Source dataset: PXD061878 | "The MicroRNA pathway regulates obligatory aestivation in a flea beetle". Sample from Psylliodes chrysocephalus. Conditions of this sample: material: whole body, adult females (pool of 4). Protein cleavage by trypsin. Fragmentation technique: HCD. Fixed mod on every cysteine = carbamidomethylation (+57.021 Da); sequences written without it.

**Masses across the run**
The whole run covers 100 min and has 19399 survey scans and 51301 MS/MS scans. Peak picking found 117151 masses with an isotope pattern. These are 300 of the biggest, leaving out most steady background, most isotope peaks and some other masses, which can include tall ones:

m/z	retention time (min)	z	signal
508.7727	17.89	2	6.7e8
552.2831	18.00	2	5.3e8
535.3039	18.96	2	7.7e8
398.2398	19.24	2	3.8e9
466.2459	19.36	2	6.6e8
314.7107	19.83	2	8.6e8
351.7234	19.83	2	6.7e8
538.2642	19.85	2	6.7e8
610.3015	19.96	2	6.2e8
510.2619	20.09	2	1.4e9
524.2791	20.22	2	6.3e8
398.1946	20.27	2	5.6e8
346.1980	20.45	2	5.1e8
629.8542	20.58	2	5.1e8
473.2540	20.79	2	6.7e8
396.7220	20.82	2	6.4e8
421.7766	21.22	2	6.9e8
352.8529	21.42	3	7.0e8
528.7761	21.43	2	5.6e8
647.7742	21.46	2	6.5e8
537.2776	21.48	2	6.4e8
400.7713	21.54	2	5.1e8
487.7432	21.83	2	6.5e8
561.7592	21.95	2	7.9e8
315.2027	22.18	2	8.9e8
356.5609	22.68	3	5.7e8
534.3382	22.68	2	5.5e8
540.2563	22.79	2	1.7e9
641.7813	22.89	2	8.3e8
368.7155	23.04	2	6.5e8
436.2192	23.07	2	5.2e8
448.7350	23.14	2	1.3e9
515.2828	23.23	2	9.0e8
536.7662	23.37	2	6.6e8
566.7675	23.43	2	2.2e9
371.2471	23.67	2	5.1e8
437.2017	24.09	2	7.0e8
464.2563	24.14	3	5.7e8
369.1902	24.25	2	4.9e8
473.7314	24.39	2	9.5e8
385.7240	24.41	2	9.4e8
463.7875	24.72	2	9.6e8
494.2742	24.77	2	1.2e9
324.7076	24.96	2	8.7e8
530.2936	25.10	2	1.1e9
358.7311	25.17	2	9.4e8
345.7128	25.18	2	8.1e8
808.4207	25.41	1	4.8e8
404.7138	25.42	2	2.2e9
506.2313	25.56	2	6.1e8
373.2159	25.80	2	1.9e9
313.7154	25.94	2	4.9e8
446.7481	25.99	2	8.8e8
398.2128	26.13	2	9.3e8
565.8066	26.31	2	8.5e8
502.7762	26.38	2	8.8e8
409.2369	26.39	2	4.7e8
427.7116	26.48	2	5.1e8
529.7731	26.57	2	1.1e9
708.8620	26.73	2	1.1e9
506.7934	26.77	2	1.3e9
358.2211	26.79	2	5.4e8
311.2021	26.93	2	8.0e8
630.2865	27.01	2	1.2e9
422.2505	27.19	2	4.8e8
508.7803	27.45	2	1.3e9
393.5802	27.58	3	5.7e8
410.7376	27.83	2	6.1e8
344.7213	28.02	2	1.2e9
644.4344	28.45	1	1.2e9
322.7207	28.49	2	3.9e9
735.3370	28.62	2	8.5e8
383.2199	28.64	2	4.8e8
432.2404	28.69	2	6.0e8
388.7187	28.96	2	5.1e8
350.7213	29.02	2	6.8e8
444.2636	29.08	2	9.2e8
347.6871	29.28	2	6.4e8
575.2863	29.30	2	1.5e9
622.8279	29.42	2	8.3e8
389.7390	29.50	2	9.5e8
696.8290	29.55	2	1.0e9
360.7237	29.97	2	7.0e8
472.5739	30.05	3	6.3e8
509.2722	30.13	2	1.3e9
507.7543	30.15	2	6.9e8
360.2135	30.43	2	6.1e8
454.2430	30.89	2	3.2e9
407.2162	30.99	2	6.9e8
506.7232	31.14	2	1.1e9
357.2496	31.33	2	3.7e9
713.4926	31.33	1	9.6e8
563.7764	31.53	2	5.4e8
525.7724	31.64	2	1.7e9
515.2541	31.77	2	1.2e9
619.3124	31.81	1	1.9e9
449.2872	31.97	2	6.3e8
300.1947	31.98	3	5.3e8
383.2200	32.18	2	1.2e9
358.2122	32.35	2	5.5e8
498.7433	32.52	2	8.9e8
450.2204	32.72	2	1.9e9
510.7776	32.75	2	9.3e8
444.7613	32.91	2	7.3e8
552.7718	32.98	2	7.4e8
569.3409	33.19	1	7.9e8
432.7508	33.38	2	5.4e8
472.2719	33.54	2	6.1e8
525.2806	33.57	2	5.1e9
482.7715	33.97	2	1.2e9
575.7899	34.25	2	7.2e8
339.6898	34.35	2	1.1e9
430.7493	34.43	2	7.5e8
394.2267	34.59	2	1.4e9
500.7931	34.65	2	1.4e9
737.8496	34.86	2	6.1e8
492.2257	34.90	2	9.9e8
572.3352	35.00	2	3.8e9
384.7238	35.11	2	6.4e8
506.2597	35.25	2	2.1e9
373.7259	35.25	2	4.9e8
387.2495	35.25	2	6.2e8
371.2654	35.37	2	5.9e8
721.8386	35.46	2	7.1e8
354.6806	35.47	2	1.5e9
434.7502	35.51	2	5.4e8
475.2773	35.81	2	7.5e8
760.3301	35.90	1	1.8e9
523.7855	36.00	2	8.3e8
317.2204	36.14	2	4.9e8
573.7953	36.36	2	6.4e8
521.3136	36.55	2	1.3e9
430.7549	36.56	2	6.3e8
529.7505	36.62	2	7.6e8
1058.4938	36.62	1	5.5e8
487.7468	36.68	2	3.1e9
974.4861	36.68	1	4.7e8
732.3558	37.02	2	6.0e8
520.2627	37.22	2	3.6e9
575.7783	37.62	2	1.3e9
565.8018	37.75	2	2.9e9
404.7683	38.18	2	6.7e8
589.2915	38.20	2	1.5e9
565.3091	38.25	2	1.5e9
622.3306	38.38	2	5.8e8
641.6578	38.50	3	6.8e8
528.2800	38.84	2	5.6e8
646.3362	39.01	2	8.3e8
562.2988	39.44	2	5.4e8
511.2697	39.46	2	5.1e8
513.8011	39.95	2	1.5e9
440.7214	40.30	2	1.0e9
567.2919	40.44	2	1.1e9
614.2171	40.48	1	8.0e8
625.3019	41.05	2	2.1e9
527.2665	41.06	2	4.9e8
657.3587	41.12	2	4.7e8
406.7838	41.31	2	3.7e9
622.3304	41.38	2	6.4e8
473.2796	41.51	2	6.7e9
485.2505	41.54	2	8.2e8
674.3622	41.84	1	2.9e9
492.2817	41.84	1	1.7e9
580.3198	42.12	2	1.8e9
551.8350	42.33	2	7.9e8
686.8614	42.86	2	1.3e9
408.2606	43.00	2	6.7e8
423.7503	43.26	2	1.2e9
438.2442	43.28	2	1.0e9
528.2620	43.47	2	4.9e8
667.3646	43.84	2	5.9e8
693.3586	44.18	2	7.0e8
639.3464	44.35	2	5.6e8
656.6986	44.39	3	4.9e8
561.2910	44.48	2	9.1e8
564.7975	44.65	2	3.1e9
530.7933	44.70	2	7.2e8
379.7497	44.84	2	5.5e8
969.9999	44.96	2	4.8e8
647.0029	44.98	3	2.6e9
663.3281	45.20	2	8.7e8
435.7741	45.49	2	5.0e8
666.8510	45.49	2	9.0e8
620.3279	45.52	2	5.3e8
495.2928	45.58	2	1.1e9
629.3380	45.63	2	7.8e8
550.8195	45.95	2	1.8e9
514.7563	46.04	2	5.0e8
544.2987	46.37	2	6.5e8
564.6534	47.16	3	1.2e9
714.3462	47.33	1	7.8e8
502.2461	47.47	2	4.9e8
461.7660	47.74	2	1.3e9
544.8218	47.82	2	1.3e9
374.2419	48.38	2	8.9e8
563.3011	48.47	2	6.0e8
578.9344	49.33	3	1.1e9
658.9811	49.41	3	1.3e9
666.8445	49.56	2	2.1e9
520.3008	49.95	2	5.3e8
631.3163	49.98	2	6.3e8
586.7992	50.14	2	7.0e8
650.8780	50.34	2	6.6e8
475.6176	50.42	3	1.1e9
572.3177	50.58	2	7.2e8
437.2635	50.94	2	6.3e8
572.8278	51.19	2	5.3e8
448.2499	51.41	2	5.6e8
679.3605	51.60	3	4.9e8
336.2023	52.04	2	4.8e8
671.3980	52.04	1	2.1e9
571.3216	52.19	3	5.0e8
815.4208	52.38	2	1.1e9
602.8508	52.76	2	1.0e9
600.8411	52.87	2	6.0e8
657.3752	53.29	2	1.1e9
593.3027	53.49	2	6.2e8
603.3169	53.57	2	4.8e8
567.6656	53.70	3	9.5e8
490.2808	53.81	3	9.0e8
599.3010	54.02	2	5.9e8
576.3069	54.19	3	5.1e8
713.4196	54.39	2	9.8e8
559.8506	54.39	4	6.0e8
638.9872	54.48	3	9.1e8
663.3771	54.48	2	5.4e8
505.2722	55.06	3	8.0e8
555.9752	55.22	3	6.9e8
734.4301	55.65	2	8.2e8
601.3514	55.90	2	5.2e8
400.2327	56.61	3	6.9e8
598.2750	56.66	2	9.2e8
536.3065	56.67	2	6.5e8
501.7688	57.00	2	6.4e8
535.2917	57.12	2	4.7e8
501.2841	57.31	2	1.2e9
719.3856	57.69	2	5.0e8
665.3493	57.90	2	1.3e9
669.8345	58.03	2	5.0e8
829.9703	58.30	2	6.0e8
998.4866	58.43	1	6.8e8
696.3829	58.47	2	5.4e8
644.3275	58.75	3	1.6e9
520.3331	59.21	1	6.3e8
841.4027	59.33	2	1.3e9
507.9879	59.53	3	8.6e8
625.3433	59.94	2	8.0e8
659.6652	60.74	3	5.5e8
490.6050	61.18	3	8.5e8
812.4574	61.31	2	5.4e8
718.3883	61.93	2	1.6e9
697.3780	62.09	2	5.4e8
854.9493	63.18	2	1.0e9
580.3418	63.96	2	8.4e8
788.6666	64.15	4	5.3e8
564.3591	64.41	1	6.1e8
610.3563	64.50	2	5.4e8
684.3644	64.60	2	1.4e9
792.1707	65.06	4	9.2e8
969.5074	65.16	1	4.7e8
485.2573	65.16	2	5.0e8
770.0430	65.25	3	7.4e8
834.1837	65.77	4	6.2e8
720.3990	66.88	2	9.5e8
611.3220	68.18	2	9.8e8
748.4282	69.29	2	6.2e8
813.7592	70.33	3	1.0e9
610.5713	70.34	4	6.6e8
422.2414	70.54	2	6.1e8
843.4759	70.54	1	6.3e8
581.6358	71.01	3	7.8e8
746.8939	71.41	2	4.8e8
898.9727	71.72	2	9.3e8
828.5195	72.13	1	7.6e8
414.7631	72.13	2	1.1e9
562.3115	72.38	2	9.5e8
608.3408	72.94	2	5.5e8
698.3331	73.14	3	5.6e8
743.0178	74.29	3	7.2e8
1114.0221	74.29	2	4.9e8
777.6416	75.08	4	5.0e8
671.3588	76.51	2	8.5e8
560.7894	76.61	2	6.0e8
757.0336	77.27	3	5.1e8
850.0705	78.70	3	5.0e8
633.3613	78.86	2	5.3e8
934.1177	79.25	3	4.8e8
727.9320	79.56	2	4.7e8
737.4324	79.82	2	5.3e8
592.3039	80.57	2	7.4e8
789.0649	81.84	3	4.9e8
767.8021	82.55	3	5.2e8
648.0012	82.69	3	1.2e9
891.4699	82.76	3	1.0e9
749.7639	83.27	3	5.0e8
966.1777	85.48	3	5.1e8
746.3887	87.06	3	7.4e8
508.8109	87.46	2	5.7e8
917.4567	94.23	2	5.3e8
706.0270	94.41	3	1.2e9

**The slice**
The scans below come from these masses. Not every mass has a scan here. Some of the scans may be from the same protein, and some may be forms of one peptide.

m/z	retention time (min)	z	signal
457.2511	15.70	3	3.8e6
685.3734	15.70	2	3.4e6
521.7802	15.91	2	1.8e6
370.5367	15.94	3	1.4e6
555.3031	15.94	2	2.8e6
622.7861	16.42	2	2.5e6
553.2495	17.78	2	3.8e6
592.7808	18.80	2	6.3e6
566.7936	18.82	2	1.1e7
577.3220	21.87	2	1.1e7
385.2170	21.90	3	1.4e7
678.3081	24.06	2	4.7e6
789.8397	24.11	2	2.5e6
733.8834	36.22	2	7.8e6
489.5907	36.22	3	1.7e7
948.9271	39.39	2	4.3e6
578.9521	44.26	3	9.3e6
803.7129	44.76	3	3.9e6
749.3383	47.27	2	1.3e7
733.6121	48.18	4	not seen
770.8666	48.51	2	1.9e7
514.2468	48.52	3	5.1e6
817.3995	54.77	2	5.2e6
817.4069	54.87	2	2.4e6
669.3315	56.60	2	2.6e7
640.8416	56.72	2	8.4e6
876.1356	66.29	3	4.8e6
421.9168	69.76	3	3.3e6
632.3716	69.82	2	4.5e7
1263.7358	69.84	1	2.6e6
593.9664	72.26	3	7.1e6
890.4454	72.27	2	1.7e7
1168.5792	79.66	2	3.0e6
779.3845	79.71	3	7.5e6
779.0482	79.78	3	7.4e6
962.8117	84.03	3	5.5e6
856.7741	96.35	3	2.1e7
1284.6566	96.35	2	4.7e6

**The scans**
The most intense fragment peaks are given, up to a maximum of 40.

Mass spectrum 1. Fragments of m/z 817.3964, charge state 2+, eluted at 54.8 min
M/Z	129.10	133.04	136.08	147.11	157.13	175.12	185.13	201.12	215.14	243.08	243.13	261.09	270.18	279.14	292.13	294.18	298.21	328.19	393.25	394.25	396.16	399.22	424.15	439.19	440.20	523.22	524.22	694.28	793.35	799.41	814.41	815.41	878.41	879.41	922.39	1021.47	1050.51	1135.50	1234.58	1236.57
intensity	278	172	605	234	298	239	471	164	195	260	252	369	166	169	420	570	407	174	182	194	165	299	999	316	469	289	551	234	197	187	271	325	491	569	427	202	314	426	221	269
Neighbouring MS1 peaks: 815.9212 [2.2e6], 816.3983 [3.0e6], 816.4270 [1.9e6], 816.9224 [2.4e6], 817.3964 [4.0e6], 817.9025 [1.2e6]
Possible sequences:
1. VGIEVNVEVGDEMSR as its M+1 isotope (0.99)
Source protein: Obscurin (PSYICH_LOCUS8494, A0A9P0GFX6)
Peak identities: 175.12 y1, 694.28 y6, 793.35 y7, 922.39 y8, 1021.47 y9, 1135.50 y10, 1234.58 y11, 270.18 b3, 399.22 b4, 129.10 a2, 328.19 internal VEV

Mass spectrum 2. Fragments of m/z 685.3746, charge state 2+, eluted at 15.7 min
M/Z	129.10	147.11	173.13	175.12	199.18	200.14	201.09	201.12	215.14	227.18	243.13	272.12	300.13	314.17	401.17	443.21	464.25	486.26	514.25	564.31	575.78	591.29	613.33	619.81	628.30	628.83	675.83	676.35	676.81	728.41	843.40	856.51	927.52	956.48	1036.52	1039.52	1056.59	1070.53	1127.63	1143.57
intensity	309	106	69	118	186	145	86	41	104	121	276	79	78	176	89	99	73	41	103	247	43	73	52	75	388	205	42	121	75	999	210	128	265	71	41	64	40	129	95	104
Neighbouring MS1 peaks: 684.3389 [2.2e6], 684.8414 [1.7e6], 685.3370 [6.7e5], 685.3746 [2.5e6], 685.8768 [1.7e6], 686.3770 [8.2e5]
Possible sequences:
1. IEAEAKPITNQR (0.99)
Source protein: Bleomycin hydrolase (PSYICH_LOCUS9097, A0A9P0CQS6)
Peak identities: 175.12 y1, 728.41 y6, 856.51 y7, 1056.59 y9, 1127.63 y10, 564.31 y10^2, 628.83 y11^2, 243.13 b2, 314.17 b3, 443.21 b4, 514.25 b5, 613.33 y5-H2O, 215.14 a2, 486.26 a5, 200.14 internal AK, 201.09 internal EA, 272.12 internal AEA, 401.17 internal EAEA

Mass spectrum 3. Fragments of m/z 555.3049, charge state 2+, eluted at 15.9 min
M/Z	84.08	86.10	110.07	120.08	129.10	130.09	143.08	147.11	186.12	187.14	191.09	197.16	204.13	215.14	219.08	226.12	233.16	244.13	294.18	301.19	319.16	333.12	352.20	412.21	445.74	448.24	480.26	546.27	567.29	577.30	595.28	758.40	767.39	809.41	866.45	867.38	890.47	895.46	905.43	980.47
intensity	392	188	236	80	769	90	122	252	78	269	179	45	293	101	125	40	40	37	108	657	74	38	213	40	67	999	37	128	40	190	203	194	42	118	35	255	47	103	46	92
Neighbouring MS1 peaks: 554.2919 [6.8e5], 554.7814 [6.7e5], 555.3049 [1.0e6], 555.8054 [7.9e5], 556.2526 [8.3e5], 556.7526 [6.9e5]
Possible sequences:
1. TIHGASIEPGK (0.90)
Source protein: Obscurin (PSYICH_LOCUS8494, A0A9P0GFX6)
Peak identities: 147.11 y1, 204.13 y2, 301.19 y3, 758.40 y8, 895.46 y9, 448.24 y9^2, 215.14 b2, 352.20 b3, 480.26 b5, 567.29 b6, 809.41 b8, 129.10 y1-H2O, 130.09 y1-NH3, 186.12 y2-H2O, 412.21 y4-H2O, 187.14 a2, 84.08 imm K-NH3, 86.10 imm L/I, 110.07 imm H

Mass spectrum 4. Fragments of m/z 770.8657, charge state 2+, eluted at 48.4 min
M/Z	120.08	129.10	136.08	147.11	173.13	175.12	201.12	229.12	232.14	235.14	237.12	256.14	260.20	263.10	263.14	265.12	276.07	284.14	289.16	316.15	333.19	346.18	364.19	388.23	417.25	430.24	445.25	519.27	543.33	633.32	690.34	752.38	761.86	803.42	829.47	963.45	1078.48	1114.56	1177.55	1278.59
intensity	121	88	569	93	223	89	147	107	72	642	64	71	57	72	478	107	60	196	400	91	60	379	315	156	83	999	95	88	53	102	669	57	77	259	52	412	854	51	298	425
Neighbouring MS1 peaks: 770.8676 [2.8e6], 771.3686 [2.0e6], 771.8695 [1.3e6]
Possible sequences:
1. VYTVDCLGNMVGGR (0.99)
Source protein: Bleomycin hydrolase (PSYICH_LOCUS9097, A0A9P0CQS6)
Peak identities: 175.12 y1, 232.14 y2, 289.16 y3, 388.23 y4, 519.27 y5, 633.32 y6, 690.34 y7, 803.42 y8, 963.45 y9, 1078.48 y10, 1177.55 y11, 1278.59 y12, 263.14 b2, 364.19 b3, 346.18 b3-H2O, 445.25 b4-H2O, 235.14 a2, 761.86 prec-H2O^2, 173.13 internal TV-CO, 201.12 internal TV, 237.12 internal YT-CO, 265.12 internal YT, 276.07 internal DC, 316.15 internal TVD, 136.08 imm Y

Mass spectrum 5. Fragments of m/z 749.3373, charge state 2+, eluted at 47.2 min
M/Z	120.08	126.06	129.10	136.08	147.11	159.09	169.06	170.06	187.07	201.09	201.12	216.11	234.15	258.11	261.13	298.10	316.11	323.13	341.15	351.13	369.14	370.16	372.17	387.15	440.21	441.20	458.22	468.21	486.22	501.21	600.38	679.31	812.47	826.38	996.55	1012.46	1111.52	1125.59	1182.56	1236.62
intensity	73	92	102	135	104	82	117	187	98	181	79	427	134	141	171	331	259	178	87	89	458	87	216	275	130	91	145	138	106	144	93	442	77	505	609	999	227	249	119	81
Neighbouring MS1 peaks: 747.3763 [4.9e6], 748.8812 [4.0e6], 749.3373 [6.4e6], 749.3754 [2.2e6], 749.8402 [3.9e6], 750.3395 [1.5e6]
Possible sequences:
1. EGEAVWFGCEVSK (0.99)
Source protein: Bleomycin hydrolase (PSYICH_LOCUS9097, A0A9P0CQS6)
Peak identities: 147.11 y1, 234.15 y2, 679.31 y6, 826.38 y7, 1012.46 y8, 1111.52 y9, 1182.56 y10, 187.07 b2, 316.11 b3, 387.15 b4, 486.22 b5, 129.10 y1-H2O, 169.06 b2-H2O, 298.10 b3-H2O, 369.14 b4-H2O, 468.21 b5-H2O, 458.22 a5, 201.09 internal EA, 258.11 internal GEA, 120.08 imm F, 159.09 imm W

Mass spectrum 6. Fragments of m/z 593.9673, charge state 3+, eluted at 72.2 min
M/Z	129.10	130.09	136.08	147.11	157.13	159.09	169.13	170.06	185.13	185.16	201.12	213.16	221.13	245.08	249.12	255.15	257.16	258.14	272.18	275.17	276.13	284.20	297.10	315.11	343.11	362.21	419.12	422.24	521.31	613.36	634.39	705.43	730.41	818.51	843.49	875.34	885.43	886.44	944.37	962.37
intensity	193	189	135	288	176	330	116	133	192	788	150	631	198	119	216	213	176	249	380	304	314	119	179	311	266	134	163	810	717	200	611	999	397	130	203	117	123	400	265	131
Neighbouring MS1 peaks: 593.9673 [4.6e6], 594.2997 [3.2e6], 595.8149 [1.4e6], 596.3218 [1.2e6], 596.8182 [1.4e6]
Possible sequences:
1. VLMGDDEDSLALVFQK (0.99)
Source protein: Obscurin (PSYICH_LOCUS8494, A0A9P0GFX6)
Peak identities: 147.11 y1, 275.17 y2, 422.24 y3, 521.31 y4, 634.39 y5, 705.43 y6, 818.51 y7, 213.16 b2, 875.34 b8, 962.37 b9, 129.10 y1-H2O, 130.09 y1-NH3, 257.16 y2-H2O, 258.14 y2-NH3, 944.37 b9-H2O, 185.16 a2, 157.13 internal LA-CO, 185.13 internal LA, 201.12 internal SL, 245.08 internal DE, 276.13 internal FQ, 284.20 internal ALV, 419.12 internal MGDD

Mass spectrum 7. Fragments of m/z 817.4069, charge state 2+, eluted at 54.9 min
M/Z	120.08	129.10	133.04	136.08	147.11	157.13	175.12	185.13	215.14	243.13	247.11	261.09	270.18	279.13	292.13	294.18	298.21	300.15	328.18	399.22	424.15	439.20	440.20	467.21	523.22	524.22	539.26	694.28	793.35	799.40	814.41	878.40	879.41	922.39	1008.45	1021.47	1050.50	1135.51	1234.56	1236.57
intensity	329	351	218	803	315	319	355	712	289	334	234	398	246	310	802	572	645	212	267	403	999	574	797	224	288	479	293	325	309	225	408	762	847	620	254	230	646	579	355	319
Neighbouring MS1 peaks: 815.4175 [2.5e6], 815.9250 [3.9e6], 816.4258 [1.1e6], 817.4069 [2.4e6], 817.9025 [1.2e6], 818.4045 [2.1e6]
Possible sequences:
1. VGIEVNVEVGDEMSR as its M+1 isotope (0.90)
Source protein: Obscurin (PSYICH_LOCUS8494, A0A9P0GFX6)
Peak identities: 175.12 y1, 694.28 y6, 793.35 y7, 922.39 y8, 1021.47 y9, 1135.51 y10, 1234.56 y11, 270.18 b3, 399.22 b4, 129.10 a2, 300.15 internal GIE, 328.18 internal VEV

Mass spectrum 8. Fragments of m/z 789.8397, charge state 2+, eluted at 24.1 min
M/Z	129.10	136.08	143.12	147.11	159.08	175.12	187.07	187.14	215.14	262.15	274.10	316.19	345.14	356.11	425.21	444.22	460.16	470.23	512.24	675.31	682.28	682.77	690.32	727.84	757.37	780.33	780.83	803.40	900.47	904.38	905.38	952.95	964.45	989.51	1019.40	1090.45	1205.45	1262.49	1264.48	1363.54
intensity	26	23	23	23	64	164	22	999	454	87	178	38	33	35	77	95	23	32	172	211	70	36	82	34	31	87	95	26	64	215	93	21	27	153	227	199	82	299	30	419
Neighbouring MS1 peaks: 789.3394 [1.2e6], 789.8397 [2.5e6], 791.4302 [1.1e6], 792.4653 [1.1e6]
Possible sequences:
1. TLTGDADNDYSYSR as its M+1 isotope (0.99)
Source protein: Obscurin (PSYICH_LOCUS8494, A0A9P0GFX6)
Peak identities: 175.12 y1, 262.15 y2, 425.21 y3, 512.24 y4, 675.31 y5, 904.38 y7, 1019.40 y8, 1090.45 y9, 1205.45 y10, 1262.49 y11, 1363.54 y12, 682.28 y12^2, 215.14 b2, 316.19 b3, 470.23 b5-H2O, 187.14 a2, 780.33 prec-H2O^2, 780.83 prec-NH3^2, 159.08 internal TG, 187.07 internal DA, 274.10 internal TGD, 345.14 internal TGDA, 136.08 imm Y

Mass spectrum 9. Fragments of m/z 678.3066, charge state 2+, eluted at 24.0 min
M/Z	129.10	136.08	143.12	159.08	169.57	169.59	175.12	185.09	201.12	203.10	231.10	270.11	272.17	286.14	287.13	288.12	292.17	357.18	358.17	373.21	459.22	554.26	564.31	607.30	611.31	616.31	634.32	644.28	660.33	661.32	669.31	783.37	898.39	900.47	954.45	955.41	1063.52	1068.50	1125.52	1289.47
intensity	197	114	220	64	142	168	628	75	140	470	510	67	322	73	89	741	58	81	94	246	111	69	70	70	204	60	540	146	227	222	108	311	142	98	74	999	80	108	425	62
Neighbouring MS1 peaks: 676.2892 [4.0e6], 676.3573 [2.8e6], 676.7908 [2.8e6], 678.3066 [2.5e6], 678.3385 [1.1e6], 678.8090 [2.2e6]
Possible sequences:
1. TEGIGDGDSYSVR (0.99)
Source protein: Obscurin (PSYICH_LOCUS8494, A0A9P0GFX6)
Peak identities: 175.12 y1, 611.31 y5, 783.37 y7, 898.39 y8, 955.41 y9, 1068.50 y10, 1125.52 y11, 231.10 b2, 288.12 b3, 554.26 y11-H2O^2, 270.11 b3-H2O, 203.10 a2, 669.31 prec-H2O^2, 286.14 internal IGD, 357.18 internal EGIG, 136.08 imm Y

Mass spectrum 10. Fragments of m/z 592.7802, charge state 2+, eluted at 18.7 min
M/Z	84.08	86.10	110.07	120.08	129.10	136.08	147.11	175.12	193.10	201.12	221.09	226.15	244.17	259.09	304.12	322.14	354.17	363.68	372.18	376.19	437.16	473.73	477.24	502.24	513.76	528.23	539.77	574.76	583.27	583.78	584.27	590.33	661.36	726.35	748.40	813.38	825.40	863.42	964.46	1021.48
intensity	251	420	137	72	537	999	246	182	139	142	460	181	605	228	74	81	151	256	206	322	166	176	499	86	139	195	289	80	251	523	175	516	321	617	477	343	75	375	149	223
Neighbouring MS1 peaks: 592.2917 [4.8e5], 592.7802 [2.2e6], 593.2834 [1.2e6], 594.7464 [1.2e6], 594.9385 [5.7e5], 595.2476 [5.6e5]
Possible sequences:
1. YGTDSALTGGSR (0.99)
Source protein: Obscurin (PSYICH_LOCUS8494, A0A9P0GFX6)
Peak identities: 175.12 y1, 376.19 y4, 477.24 y5, 590.33 y6, 661.36 y7, 748.40 y8, 863.42 y9, 1021.48 y11, 221.09 b2, 322.14 b3, 437.16 b4, 473.73 y10-H2O^2, 193.10 a2, 583.78 prec-H2O^2, 584.27 prec-NH3^2, 304.12 internal TDS, 86.10 imm L/I, 136.08 imm Y

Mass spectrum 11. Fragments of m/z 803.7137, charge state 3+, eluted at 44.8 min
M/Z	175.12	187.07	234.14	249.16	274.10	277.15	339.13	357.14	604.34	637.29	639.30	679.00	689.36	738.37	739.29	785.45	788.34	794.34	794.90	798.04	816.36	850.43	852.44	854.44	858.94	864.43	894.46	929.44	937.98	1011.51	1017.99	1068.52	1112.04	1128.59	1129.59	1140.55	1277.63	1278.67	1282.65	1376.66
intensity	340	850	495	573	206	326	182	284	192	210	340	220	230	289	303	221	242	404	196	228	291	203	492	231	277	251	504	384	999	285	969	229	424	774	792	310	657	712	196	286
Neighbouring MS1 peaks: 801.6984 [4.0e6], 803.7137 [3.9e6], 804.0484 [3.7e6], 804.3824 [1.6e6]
Possible sequences:
1. GESTCSAQLVVHEFTTEEAVSK (0.99)
Source protein: Obscurin (PSYICH_LOCUS8494, A0A9P0GFX6)
Peak identities: 234.14 y2, 864.43 y8, 1011.51 y9, 1140.55 y10, 639.30 y11^2, 1376.66 y12, 738.37 y13^2, 794.90 y14^2, 858.94 y15^2, 894.46 y16^2, 937.98 y17^2, 1017.99 y18^2, 1068.52 y19^2, 1112.04 y20^2, 187.07 b2, 274.10 b3, 850.43 y15-NH3^2, 357.14 b4-H2O, 798.04 prec-NH3^3

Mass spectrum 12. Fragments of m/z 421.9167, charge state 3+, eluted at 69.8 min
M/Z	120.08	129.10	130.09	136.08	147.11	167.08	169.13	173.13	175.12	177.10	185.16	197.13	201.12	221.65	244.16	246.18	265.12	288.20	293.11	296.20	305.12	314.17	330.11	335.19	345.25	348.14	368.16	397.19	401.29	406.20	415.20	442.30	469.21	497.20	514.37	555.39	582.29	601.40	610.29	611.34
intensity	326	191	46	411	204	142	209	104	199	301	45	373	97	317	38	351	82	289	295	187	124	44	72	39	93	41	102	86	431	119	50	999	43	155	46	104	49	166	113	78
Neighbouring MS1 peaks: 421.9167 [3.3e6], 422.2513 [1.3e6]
Possible sequences:
1. GFYELVIPVVK (0.99)
Source protein: Obscurin (PSYICH_LOCUS8494, A0A9P0GFX6)
Peak identities: 147.11 y1, 246.18 y2, 345.25 y3, 173.13 y3^2, 442.30 y4, 221.65 y4^2, 555.39 y5, 368.16 b3, 497.20 b4, 610.29 b5, 129.10 y1-H2O, 130.09 y1-NH3, 177.10 a2, 469.21 a4, 582.29 a5, 169.13 internal PV-CO, 197.13 internal PV, 265.12 internal YE-CO, 293.11 internal YE, 296.20 internal PVV, 406.20 internal YEL, 120.08 imm F, 136.08 imm Y

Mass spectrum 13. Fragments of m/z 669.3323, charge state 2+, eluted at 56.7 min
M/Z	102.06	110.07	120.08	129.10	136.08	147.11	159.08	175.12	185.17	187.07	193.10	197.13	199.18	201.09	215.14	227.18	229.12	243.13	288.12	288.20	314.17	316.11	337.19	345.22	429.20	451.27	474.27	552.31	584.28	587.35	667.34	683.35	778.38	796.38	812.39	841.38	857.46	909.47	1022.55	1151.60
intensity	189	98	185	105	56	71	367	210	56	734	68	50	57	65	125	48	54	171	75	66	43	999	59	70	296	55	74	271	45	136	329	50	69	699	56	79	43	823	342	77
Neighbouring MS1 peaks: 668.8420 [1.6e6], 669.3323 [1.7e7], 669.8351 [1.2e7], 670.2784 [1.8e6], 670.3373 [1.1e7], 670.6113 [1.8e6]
Possible sequences:
1. DAELLEDTYLR (0.99)
Source protein: Obscurin (PSYICH_LOCUS8494, A0A9P0GFX6)
Peak identities: 175.12 y1, 288.20 y2, 451.27 y3, 552.31 y4, 667.34 y5, 796.38 y6, 909.47 y7, 1022.55 y8, 1151.60 y9, 187.07 b2, 316.11 b3, 429.20 b4, 778.38 y6-H2O, 159.08 a2, 288.12 a3, 199.18 internal LL-CO, 201.09 internal AE, 215.14 internal EL-CO, 227.18 internal LL, 243.13 internal EL, 314.17 internal AEL, 102.06 imm E, 136.08 imm Y

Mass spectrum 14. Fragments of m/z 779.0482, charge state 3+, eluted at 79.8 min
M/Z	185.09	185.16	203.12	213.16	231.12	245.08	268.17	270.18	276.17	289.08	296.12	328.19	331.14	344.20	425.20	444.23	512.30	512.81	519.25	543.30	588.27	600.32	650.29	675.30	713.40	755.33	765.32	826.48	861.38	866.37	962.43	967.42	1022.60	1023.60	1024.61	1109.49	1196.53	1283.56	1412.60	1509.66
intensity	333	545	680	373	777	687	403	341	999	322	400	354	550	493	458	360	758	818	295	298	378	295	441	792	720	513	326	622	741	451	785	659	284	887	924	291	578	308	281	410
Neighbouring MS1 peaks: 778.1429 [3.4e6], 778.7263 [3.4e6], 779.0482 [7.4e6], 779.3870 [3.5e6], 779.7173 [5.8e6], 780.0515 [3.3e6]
Possible sequences:
1. IVGICLGIPSESFTWSYYDK (0.98)
Source protein: Bleomycin hydrolase (PSYICH_LOCUS9097, A0A9P0CQS6)
Peak identities: 425.20 y3, 588.27 y4, 675.30 y5, 861.38 y6, 962.43 y7, 1109.49 y8, 1196.53 y9, 1412.60 y11, 1509.66 y12, 755.33 y12^2, 213.16 b2, 270.18 b3, 543.30 b5, 713.40 b7, 826.48 b8, 185.16 a2, 268.17 internal GIP, 331.14 internal GIC, 444.23 internal GICL

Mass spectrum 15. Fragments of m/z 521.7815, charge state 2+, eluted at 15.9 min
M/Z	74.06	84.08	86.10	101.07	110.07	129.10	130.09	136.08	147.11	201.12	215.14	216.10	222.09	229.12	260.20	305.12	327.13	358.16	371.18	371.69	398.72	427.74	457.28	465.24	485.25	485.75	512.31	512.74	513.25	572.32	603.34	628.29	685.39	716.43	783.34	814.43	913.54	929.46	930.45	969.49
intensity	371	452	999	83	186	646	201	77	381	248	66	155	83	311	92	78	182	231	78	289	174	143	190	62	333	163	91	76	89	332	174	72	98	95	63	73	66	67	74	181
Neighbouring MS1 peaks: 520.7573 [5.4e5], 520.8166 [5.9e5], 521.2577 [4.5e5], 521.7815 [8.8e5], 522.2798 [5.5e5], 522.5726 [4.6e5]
Possible sequences:
1. LDELDGRPK (0.99)
Source protein: Obscurin (PSYICH_LOCUS8494, A0A9P0GFX6)
Peak identities: 147.11 y1, 457.28 y4, 572.32 y5, 685.39 y6, 814.43 y7, 929.46 y8, 465.24 y8^2, 229.12 b2, 358.16 b3, 129.10 y1-H2O, 130.09 y1-NH3, 398.72 y7-H2O^2, 201.12 a2, 513.25 prec-NH3^2, 84.08 imm K-NH3, 86.10 imm L/I

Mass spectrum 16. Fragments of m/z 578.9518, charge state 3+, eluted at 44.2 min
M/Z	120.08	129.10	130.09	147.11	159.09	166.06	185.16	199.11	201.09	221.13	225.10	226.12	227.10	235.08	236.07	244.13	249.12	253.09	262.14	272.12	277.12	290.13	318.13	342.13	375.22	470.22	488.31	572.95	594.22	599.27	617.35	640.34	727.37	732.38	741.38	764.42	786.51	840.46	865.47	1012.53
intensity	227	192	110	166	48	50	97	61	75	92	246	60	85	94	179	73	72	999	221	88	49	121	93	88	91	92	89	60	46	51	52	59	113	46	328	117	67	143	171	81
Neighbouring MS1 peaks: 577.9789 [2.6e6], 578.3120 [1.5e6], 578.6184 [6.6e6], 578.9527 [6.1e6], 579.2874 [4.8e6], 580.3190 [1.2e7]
Possible sequences:
1. DHPEDKFTFELIDK as its M+1 isotope (0.99)
Source protein: Obscurin (PSYICH_LOCUS8494, A0A9P0GFX6)
Peak identities: 147.11 y1, 262.14 y2, 375.22 y3, 488.31 y4, 617.35 y5, 764.42 y6, 865.47 y7, 1012.53 y8, 741.38 y12^2, 253.09 b2, 594.22 b5, 129.10 y1-H2O, 130.09 y1-NH3, 244.13 y2-H2O, 732.38 y12-H2O^2, 235.08 b2-H2O, 225.10 a2, 199.11 internal PE-CO, 221.13 internal FT-CO, 227.10 internal PE, 249.12 internal FT, 277.12 internal FE, 342.13 internal PED, 470.22 internal PEDK, 120.08 imm F

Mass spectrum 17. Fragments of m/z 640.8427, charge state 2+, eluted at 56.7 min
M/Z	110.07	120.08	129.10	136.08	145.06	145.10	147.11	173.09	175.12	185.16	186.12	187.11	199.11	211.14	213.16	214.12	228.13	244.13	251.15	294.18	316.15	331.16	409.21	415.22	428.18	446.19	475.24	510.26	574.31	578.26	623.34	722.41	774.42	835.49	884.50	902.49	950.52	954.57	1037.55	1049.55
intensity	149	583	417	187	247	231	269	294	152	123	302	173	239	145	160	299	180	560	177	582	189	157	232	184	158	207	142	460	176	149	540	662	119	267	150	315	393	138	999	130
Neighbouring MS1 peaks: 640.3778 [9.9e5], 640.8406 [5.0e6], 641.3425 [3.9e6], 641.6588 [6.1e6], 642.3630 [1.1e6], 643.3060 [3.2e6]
Possible sequences:
1. SGVSDIVLTDFK (0.99)
Source protein: Obscurin (PSYICH_LOCUS8494, A0A9P0GFX6)
Peak identities: 147.11 y1, 294.18 y2, 409.21 y3, 510.26 y4, 623.34 y5, 722.41 y6, 835.49 y7, 950.52 y8, 1037.55 y9, 145.06 b2, 244.13 b3, 331.16 b4, 446.19 b5, 129.10 y1-H2O, 428.18 b5-H2O, 185.16 internal IV-CO, 187.11 internal VS, 213.16 internal IV, 316.15 internal SDI, 415.22 internal VSDI, 120.08 imm F
Likely interfering peptide: TAINVMGDAFGASIVYHR, charge 3, m/z 641.33; its peaks: 173.09 b2, 175.12 y1, 475.24 y3, 574.31 y4, 774.42 y6, 902.49 y8, 1049.55 y9

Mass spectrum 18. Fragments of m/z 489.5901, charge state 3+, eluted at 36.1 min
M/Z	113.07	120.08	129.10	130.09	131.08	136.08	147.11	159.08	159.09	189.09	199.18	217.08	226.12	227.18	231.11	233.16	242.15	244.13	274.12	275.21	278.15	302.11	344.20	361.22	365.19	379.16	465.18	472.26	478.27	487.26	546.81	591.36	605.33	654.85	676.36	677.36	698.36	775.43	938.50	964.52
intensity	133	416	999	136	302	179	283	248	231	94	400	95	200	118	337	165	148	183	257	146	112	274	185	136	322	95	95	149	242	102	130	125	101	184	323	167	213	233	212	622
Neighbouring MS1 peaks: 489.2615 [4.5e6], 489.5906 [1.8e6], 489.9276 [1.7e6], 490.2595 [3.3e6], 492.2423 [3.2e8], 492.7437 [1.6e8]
Possible sequences:
1. ASTDKPEFLISMK (0.99)
Source protein: Obscurin (PSYICH_LOCUS8494, A0A9P0GFX6)
Peak identities: 147.11 y1, 278.15 y2, 365.19 y3, 478.27 y4, 591.36 y5, 964.52 y8, 546.81 y9^2, 654.85 y11^2, 698.36 y12^2, 159.08 b2, 129.10 y1-H2O, 130.09 y1-NH3, 131.08 a2, 487.26 internal PEFL, 120.08 imm F
Likely interfering peptide: ILDWYVANTDKK, charge 3, m/z 489.26; its peaks: 227.18 b2, 275.21 y2, 605.33 y5, 676.36 y6, 775.43 y7, 938.50 y8

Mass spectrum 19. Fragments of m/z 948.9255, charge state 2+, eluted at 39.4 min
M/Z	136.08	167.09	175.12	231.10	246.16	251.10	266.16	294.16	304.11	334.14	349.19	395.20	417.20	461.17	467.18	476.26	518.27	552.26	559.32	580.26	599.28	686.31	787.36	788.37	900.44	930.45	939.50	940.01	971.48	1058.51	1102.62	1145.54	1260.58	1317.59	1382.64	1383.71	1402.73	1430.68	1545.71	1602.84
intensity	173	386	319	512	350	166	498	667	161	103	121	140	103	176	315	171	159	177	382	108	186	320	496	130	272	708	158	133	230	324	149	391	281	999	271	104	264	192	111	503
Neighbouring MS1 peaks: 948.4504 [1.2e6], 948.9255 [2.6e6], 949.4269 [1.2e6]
Possible sequences:
1. YSTDLGDSSALTSSYSSR (0.99)
Source protein: Obscurin (PSYICH_LOCUS8494, A0A9P0GFX6)
Peak identities: 175.12 y1, 349.19 y3, 599.28 y5, 686.31 y6, 787.36 y7, 900.44 y8, 971.48 y9, 1058.51 y10, 1145.54 y11, 1260.58 y12, 1317.59 y13, 1430.68 y14, 1545.71 y15, 251.10 b2, 467.18 b4, 580.26 b5, 334.14 b3-H2O, 552.26 a5, 304.11 internal STD, 417.20 internal STDL, 136.08 imm Y

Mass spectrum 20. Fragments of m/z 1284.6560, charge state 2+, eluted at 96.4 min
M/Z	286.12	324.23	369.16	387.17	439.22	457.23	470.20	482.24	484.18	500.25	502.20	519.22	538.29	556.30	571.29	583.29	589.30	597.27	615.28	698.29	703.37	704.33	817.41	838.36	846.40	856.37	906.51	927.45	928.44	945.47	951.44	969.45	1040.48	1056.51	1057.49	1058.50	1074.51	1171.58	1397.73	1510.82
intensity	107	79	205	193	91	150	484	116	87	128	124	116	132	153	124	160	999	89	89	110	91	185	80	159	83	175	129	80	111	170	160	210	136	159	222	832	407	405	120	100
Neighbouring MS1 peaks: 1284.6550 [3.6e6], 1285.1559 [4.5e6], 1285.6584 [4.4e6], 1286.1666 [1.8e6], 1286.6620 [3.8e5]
Possible sequences:
1. EVLDVFNQEPIILPAWDPMGTLA (0.99)
Source protein: Bleomycin hydrolase (PSYICH_LOCUS9097, A0A9P0CQS6)
Peak identities: 589.30 y6, 704.33 y7, 1058.50 y10, 457.23 b4, 556.30 b5, 703.37 b6, 817.41 b7, 945.47 b8, 1074.51 b9, 1397.73 b12, 1510.82 b13, 571.29 y6-H2O, 1040.48 y10-H2O, 439.22 b4-H2O, 538.29 b5-H2O, 927.45 b8-H2O, 928.44 b8-NH3, 1056.51 b9-H2O, 1057.49 b9-NH3, 286.12 internal PMG, 324.23 internal PII, 387.17 internal PMGT, 470.20 internal PAWD, 500.25 internal PMGTL, 519.22 internal FNQE, 698.29 internal PAWDPM

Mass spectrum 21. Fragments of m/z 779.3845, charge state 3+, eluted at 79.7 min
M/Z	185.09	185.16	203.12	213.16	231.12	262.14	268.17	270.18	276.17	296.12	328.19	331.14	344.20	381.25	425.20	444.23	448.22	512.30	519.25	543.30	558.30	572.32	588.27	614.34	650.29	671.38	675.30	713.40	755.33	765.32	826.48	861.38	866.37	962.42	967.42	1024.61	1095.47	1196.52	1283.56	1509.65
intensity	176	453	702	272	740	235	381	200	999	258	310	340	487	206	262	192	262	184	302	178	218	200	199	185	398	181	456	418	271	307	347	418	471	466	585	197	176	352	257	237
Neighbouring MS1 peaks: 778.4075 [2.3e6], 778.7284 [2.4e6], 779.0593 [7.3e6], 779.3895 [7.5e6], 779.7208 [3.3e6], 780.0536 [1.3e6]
Possible sequences:
1. IVGICLGIPSESFTWSYYDK as its M+1 isotope (0.99)
Source protein: Bleomycin hydrolase (PSYICH_LOCUS9097, A0A9P0CQS6)
Peak identities: 262.14 y2, 425.20 y3, 588.27 y4, 675.30 y5, 861.38 y6, 962.42 y7, 1196.52 y9, 1509.65 y12, 755.33 y12^2, 213.16 b2, 270.18 b3, 543.30 b5, 713.40 b7, 826.48 b8, 185.16 a2, 268.17 internal GIP, 331.14 internal GIC, 381.25 internal LGIP, 444.23 internal GICL

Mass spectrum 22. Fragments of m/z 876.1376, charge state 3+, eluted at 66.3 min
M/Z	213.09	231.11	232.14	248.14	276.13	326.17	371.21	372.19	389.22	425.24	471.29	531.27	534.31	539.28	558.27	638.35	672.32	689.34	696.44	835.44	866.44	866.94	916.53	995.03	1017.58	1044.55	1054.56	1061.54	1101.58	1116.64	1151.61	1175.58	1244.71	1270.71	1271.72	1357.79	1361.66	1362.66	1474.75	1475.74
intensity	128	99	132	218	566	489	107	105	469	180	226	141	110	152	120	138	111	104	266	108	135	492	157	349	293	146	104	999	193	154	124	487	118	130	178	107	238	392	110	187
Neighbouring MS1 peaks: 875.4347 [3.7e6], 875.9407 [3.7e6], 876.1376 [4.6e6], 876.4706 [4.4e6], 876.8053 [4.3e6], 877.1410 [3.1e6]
Possible sequences:
1. DPIVNVGGSGMLELQVTGYPKPNIK (0.99)
Source protein: Obscurin (PSYICH_LOCUS8494, A0A9P0GFX6)
Peak identities: 471.29 y4, 696.44 y6, 916.53 y8, 1017.58 y9, 1116.64 y10, 1244.71 y11, 1357.79 y12, 995.03 y19^2, 1101.58 y21^2, 213.09 b2, 326.17 b3, 425.24 b4, 539.28 b5, 638.35 b6, 1175.58 b23-NH3^2
Likely interfering peptide: QFLWNPETNQFLGR, charge 2, m/z 875.44; its peaks: 232.14 y2, 276.13 b2, 389.22 b3, 689.34 b5, 835.44 y7, 1061.54 y9, 1361.66 y11, 1474.75 y12

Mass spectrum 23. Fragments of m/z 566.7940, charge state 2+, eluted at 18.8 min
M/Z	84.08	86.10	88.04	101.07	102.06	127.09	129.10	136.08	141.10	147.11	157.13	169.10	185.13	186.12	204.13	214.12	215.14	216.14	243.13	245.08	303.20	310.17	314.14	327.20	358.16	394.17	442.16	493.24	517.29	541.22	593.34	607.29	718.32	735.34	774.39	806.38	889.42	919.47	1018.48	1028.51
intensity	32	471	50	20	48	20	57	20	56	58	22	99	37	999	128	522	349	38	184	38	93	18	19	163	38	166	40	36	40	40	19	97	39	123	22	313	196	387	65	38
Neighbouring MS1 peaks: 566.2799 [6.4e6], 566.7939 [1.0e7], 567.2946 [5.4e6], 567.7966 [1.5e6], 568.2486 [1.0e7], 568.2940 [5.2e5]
Possible sequences:
1. NVLAQNVCSK (0.99)
Source protein: Bleomycin hydrolase (PSYICH_LOCUS9097, A0A9P0CQS6)
Peak identities: 147.11 y1, 394.17 y3, 493.24 y4, 607.29 y5, 735.34 y6, 806.38 y7, 919.47 y8, 214.12 b2, 327.20 b3, 129.10 y1-H2O, 718.32 y6-NH3, 310.17 b3-NH3, 186.12 a2, 157.13 internal LA-CO, 185.13 internal LA, 314.14 internal AQN, 84.08 imm K-NH3, 86.10 imm L/I, 101.07 imm Q

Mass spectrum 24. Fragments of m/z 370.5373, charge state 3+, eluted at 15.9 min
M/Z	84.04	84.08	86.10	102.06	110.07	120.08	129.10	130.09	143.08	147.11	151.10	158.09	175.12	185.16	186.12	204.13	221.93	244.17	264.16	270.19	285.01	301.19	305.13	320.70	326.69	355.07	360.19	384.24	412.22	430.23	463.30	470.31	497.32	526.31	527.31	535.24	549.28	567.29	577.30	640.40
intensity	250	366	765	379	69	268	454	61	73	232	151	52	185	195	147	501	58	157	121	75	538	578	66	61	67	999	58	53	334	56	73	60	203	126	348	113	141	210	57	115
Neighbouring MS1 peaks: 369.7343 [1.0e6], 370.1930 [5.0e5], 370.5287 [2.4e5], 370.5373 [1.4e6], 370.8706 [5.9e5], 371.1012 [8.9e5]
Same neutral mass as scan 3, at another charge and at about the same time. Recurring here: that scan's b6, y1, y2 and y3.
Possible sequences:
1. TIHGASIEPGK (0.99)
Source protein: Obscurin (PSYICH_LOCUS8494, A0A9P0GFX6)
Peak identities: 147.11 y1, 204.13 y2, 301.19 y3, 151.10 y3^2, 430.23 y4, 567.29 b6, 129.10 y1-H2O, 130.09 y1-NH3, 186.12 y2-H2O, 412.22 y4-H2O, 549.28 b6-H2O, 84.04 imm E-H2O, 84.08 imm K-NH3, 86.10 imm L/I, 102.06 imm E, 110.07 imm H

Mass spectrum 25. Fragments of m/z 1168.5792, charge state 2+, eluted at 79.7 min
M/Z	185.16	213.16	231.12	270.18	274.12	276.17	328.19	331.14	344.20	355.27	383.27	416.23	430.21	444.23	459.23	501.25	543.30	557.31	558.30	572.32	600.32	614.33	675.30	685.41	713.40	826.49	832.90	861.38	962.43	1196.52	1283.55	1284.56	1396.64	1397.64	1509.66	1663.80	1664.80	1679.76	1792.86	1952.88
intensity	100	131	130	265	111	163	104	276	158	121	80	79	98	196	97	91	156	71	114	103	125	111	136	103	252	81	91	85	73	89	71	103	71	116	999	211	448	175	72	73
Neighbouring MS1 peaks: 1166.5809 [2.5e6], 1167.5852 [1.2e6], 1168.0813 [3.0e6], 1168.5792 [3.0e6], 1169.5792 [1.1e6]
Possible sequences:
1. IVGICLGIPSESFTWSYYDK as its M+1 isotope (0.90)
Source protein: Bleomycin hydrolase (PSYICH_LOCUS9097, A0A9P0CQS6)
Peak identities: 675.30 y5, 861.38 y6, 962.43 y7, 1196.52 y9, 1509.66 y12, 1679.76 y14, 1792.86 y15, 1952.88 y16, 213.16 b2, 270.18 b3, 383.27 b4, 543.30 b5, 713.40 b7, 826.49 b8, 185.16 a2, 355.27 a4, 685.41 a7, 274.12 internal IC, 331.14 internal GIC, 430.21 internal VGIC, 444.23 internal GICL

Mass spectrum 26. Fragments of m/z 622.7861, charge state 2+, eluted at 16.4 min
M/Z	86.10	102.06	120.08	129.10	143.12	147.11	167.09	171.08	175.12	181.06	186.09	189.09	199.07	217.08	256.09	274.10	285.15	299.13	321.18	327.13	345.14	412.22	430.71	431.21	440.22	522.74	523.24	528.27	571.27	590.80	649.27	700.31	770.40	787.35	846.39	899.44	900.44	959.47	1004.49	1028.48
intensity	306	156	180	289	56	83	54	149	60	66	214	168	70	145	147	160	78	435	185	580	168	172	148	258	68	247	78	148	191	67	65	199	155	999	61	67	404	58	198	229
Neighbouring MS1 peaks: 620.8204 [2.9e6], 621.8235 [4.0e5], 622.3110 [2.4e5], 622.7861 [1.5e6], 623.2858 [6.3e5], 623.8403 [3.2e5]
Possible sequences:
1. ESGAISESYSSK (0.99)
Source protein: Obscurin (PSYICH_LOCUS8494, A0A9P0GFX6)
Peak identities: 147.11 y1, 321.18 y3, 571.27 y5, 700.31 y6, 787.35 y7, 900.44 y8, 1028.48 y10, 217.08 b2, 274.10 b3, 345.14 b4, 129.10 y1-H2O, 199.07 b2-H2O, 256.09 b3-H2O, 327.13 b4-H2O, 440.22 b5-H2O, 102.06 a1, 189.09 a2, 86.10 imm L/I

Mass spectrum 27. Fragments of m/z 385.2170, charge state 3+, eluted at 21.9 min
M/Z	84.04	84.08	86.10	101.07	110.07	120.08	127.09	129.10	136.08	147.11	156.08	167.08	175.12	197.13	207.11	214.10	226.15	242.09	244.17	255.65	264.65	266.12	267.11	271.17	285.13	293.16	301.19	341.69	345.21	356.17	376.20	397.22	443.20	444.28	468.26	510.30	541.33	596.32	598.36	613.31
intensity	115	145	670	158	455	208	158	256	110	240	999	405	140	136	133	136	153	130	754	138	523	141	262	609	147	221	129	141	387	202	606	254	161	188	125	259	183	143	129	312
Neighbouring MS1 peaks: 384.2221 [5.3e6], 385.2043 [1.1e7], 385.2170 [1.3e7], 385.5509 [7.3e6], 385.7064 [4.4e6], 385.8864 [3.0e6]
Possible sequences:
1. AFHSIGPVTPK (0.99)
Source protein: Bleomycin hydrolase (PSYICH_LOCUS9097, A0A9P0CQS6)
Peak identities: 147.11 y1, 244.17 y2, 345.21 y3, 444.28 y4, 541.33 y5, 271.17 y5^2, 598.36 y6, 468.26 y9^2, 356.17 b3, 443.20 b4, 613.31 b6, 129.10 y1-H2O, 226.15 y2-H2O, 197.13 internal PV, 285.13 internal FH, 84.08 imm K-NH3, 86.10 imm L/I, 110.07 imm H, 120.08 imm F

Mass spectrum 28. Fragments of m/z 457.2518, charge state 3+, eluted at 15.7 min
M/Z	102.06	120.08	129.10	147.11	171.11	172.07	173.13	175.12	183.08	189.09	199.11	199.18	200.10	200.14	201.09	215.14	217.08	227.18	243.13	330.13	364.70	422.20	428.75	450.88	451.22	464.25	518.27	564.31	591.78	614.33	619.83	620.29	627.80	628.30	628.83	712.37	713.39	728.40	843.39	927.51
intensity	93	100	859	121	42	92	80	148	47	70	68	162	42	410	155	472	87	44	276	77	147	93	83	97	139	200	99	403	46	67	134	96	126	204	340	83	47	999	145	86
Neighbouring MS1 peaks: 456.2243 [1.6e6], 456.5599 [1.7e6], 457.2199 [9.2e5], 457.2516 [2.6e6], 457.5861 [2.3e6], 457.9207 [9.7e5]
Same neutral mass as scan 2, in a different charge state and at about the same time. Recurring here: that scan's b2, y1, y6, y10^2 and y11^2.
Possible sequences:
1. IEAEAKPITNQR (0.99)
Source protein: Bleomycin hydrolase (PSYICH_LOCUS9097, A0A9P0CQS6)
Peak identities: 175.12 y1, 518.27 y4, 728.40 y6, 364.70 y6^2, 428.75 y7^2, 564.31 y10^2, 628.83 y11^2, 243.13 b2, 614.33 y5-NH3, 619.83 y11-H2O^2, 215.14 a2, 183.08 internal EA-H2O, 200.14 internal AK, 201.09 internal EA, 330.13 internal EAE, 102.06 imm E

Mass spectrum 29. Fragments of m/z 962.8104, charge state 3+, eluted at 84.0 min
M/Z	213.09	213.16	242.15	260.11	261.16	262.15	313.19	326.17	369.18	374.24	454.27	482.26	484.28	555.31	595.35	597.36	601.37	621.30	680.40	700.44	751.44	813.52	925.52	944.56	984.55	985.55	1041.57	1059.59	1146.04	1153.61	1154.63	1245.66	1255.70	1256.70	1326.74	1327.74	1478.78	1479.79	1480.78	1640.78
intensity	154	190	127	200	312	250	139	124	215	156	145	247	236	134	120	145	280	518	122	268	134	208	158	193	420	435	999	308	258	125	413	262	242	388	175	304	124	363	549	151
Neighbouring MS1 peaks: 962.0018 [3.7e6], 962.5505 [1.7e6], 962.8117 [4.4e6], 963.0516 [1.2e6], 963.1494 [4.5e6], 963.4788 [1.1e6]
Possible sequences:
1. LVSFLLHDPTCDGGQWDMLVNLINK as its M+1 isotope (0.55)
2. LVSFLLHDPTCDGGQ(+0.98)WDMLVNLINK (0.30)
Source protein: Bleomycin hydrolase (PSYICH_LOCUS9097, A0A9P0CQS6)
Peak identities (first sequence): 261.16 y2, 374.24 y3, 601.37 y5, 700.44 y6, 813.52 y7, 944.56 y8, 1059.59 y9, 1245.66 y10, 213.16 b2, 925.52 b8, 1640.78 b15, 1041.57 y9-H2O

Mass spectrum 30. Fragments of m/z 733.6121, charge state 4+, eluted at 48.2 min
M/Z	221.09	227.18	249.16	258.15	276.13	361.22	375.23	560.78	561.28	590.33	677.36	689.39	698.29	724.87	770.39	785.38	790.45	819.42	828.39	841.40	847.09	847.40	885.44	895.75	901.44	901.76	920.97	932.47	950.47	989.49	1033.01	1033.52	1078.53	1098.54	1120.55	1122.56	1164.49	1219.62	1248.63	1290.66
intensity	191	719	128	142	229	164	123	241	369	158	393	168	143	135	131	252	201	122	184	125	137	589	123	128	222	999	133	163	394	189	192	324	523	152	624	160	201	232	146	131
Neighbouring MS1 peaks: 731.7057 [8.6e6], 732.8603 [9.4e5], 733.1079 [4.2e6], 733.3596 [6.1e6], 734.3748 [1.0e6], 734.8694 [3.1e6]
Possible sequences:
1. LLYGESAMSHAMVFTAVSTNEKGEVEK as its M+3 isotope (0.90)
Source protein: Bleomycin hydrolase (PSYICH_LOCUS9097, A0A9P0CQS6)
Peak identities: 375.23 y3, 561.28 y5, 689.39 y6, 932.47 y8, 1033.52 y9, 1120.55 y10, 560.78 y10^2, 1219.62 y11, 1290.66 y12, 819.42 y15^2, 227.18 b2, 258.15 y2-H2O, 847.40 b8-H2O

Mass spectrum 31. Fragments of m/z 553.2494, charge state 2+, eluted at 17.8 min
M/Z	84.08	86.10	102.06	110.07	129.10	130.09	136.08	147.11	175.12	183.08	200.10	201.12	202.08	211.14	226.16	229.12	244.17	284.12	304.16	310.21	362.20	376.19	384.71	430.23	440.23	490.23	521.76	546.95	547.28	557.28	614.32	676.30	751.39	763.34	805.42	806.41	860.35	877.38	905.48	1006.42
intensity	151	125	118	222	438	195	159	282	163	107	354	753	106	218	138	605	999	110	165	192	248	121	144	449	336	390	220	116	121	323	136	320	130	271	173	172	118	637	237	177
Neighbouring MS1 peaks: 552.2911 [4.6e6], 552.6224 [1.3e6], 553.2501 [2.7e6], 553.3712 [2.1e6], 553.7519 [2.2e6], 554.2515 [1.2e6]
Possible sequences:
1. VENSWGEER (0.99)
Source protein: Bleomycin hydrolase (PSYICH_LOCUS9097, A0A9P0CQS6)
Peak identities: 175.12 y1, 304.16 y2, 490.23 y4, 676.30 y5, 763.34 y6, 877.38 y7, 1006.42 y8, 229.12 b2, 860.35 y7-NH3, 201.12 a2, 102.06 imm E

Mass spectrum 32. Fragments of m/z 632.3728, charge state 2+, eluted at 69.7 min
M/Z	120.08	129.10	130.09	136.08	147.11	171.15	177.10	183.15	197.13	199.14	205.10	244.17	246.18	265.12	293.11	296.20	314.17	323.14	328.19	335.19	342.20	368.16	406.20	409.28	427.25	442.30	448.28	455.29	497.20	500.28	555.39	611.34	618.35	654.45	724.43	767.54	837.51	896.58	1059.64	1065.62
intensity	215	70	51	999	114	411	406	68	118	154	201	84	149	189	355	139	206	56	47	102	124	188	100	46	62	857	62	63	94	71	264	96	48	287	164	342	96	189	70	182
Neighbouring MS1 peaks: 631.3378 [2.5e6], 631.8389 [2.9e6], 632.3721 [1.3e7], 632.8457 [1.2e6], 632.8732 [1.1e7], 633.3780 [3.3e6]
Same neutral mass as scan 12, at another charge and at about the same time. The peaks in common include scan 12's b3, b4, y1, y2, y4 and y5.
Possible sequences:
1. GFYELVIPVVK (0.99)
Source protein: Obscurin (PSYICH_LOCUS8494, A0A9P0GFX6)
Peak identities: 147.11 y1, 246.18 y2, 442.30 y4, 555.39 y5, 654.45 y6, 767.54 y7, 896.58 y8, 1059.64 y9, 205.10 b2, 368.16 b3, 497.20 b4, 129.10 y1-H2O, 130.09 y1-NH3, 177.10 a2, 171.15 internal VV-CO, 197.13 internal PV, 199.14 internal VV, 265.12 internal YE-CO, 293.11 internal YE, 296.20 internal PVV, 342.20 internal ELV, 406.20 internal YEL, 409.28 internal VIPV, 455.29 internal ELVI, 120.08 imm F, 136.08 imm Y

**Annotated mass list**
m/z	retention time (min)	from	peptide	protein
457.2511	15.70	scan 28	IEAEAKPITNQR	Bleomycin hydrolase (A0A9P0CQS6)
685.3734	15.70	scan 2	IEAEAKPITNQR	Bleomycin hydrolase (A0A9P0CQS6)
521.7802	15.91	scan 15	LDELDGRPK	Obscurin (A0A9P0GFX6)
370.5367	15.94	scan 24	TIHGASIEPGK	Obscurin (A0A9P0GFX6)
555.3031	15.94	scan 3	TIHGASIEPGK	Obscurin (A0A9P0GFX6)
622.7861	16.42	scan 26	ESGAISESYSSK	Obscurin (A0A9P0GFX6)
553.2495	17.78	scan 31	VENSWGEER	Bleomycin hydrolase (A0A9P0CQS6)
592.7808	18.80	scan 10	YGTDSALTGGSR	Obscurin (A0A9P0GFX6)
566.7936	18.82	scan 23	NVLAQNVCSK	Bleomycin hydrolase (A0A9P0CQS6)
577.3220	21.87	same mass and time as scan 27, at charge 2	AFHSIGPVTPK	Bleomycin hydrolase (A0A9P0CQS6)
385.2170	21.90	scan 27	AFHSIGPVTPK	Bleomycin hydrolase (A0A9P0CQS6)
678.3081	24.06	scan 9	TEGIGDGDSYSVR	Obscurin (A0A9P0GFX6)
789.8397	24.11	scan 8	TLTGDADNDYSYSR as its M+1 isotope	Obscurin (A0A9P0GFX6)
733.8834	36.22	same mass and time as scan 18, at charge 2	ASTDKPEFLISMK	Obscurin (A0A9P0GFX6)
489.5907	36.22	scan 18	ASTDKPEFLISMK	Obscurin (A0A9P0GFX6)
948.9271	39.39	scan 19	YSTDLGDSSALTSSYSSR	Obscurin (A0A9P0GFX6)
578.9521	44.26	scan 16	DHPEDKFTFELIDK as its M+1 isotope	Obscurin (A0A9P0GFX6)
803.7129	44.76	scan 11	GESTCSAQLVVHEFTTEEAVSK	Obscurin (A0A9P0GFX6)
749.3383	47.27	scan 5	EGEAVWFGCEVSK	Bleomycin hydrolase (A0A9P0CQS6)
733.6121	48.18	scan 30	LLYGESAMSHAMVFTAVSTNEKGEVEK as its M+3 isotope	Bleomycin hydrolase (A0A9P0CQS6)
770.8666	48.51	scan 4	VYTVDCLGNMVGGR	Bleomycin hydrolase (A0A9P0CQS6)
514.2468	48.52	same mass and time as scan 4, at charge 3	VYTVDCLGNMVGGR	Bleomycin hydrolase (A0A9P0CQS6)
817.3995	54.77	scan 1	VGIEVNVEVGDEMSR as its M+1 isotope	Obscurin (A0A9P0GFX6)
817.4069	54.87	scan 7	VGIEVNVEVGDEMSR as its M+1 isotope	Obscurin (A0A9P0GFX6)
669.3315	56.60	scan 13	DAELLEDTYLR	Obscurin (A0A9P0GFX6)
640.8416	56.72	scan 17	SGVSDIVLTDFK	Obscurin (A0A9P0GFX6)
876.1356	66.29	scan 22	DPIVNVGGSGMLELQVTGYPKPNIK	Obscurin (A0A9P0GFX6)
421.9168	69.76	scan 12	GFYELVIPVVK	Obscurin (A0A9P0GFX6)
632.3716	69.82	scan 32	GFYELVIPVVK	Obscurin (A0A9P0GFX6)
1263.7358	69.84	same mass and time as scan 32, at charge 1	GFYELVIPVVK	Obscurin (A0A9P0GFX6)
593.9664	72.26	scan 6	VLMGDDEDSLALVFQK	Obscurin (A0A9P0GFX6)
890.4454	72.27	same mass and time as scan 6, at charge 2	VLMGDDEDSLALVFQK	Obscurin (A0A9P0GFX6)
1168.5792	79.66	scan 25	IVGICLGIPSESFTWSYYDK as its M+1 isotope	Bleomycin hydrolase (A0A9P0CQS6)
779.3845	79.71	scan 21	IVGICLGIPSESFTWSYYDK as its M+1 isotope	Bleomycin hydrolase (A0A9P0CQS6)
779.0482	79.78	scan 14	IVGICLGIPSESFTWSYYDK	Bleomycin hydrolase (A0A9P0CQS6)
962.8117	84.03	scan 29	LVSFLLHDPTCDGGQWDMLVNLINK as its M+1 isotope (uncertain)	Bleomycin hydrolase (A0A9P0CQS6)
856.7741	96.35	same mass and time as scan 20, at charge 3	EVLDVFNQEPIILPAWDPMGTLA	Bleomycin hydrolase (A0A9P0CQS6)
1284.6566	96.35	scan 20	EVLDVFNQEPIILPAWDPMGTLA	Bleomycin hydrolase (A0A9P0CQS6)

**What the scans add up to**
- Scans 1, 3, 6, 7, 8, 9, 10, 11, 12, 13, 15, 16, 17, 18, 19, 22, 24, 26 and 32: 16 peptides of Obscurin (PSYICH_LOCUS8494, A0A9P0GFX6). These scans cover residues 86-99, 421-447, 509-520, 531-548, 550-563, 629-641, 820-831, 940-948, 952-962, 1031-1076, 1115-1125, 1192-1207 and 1257-1281 of its 4436 residues.
- Scans 2, 4, 5, 14, 20, 21, 23, 25, 27, 28, 29, 30 and 31: 10 peptides of Bleomycin hydrolase (PSYICH_LOCUS9097, A0A9P0CQS6). These scans cover residues 29-38, 62-73, 137-161, 224-243, 246-256, 288-301, 323-335, 369-395, 398-406 and 436-458 of its 459 residues.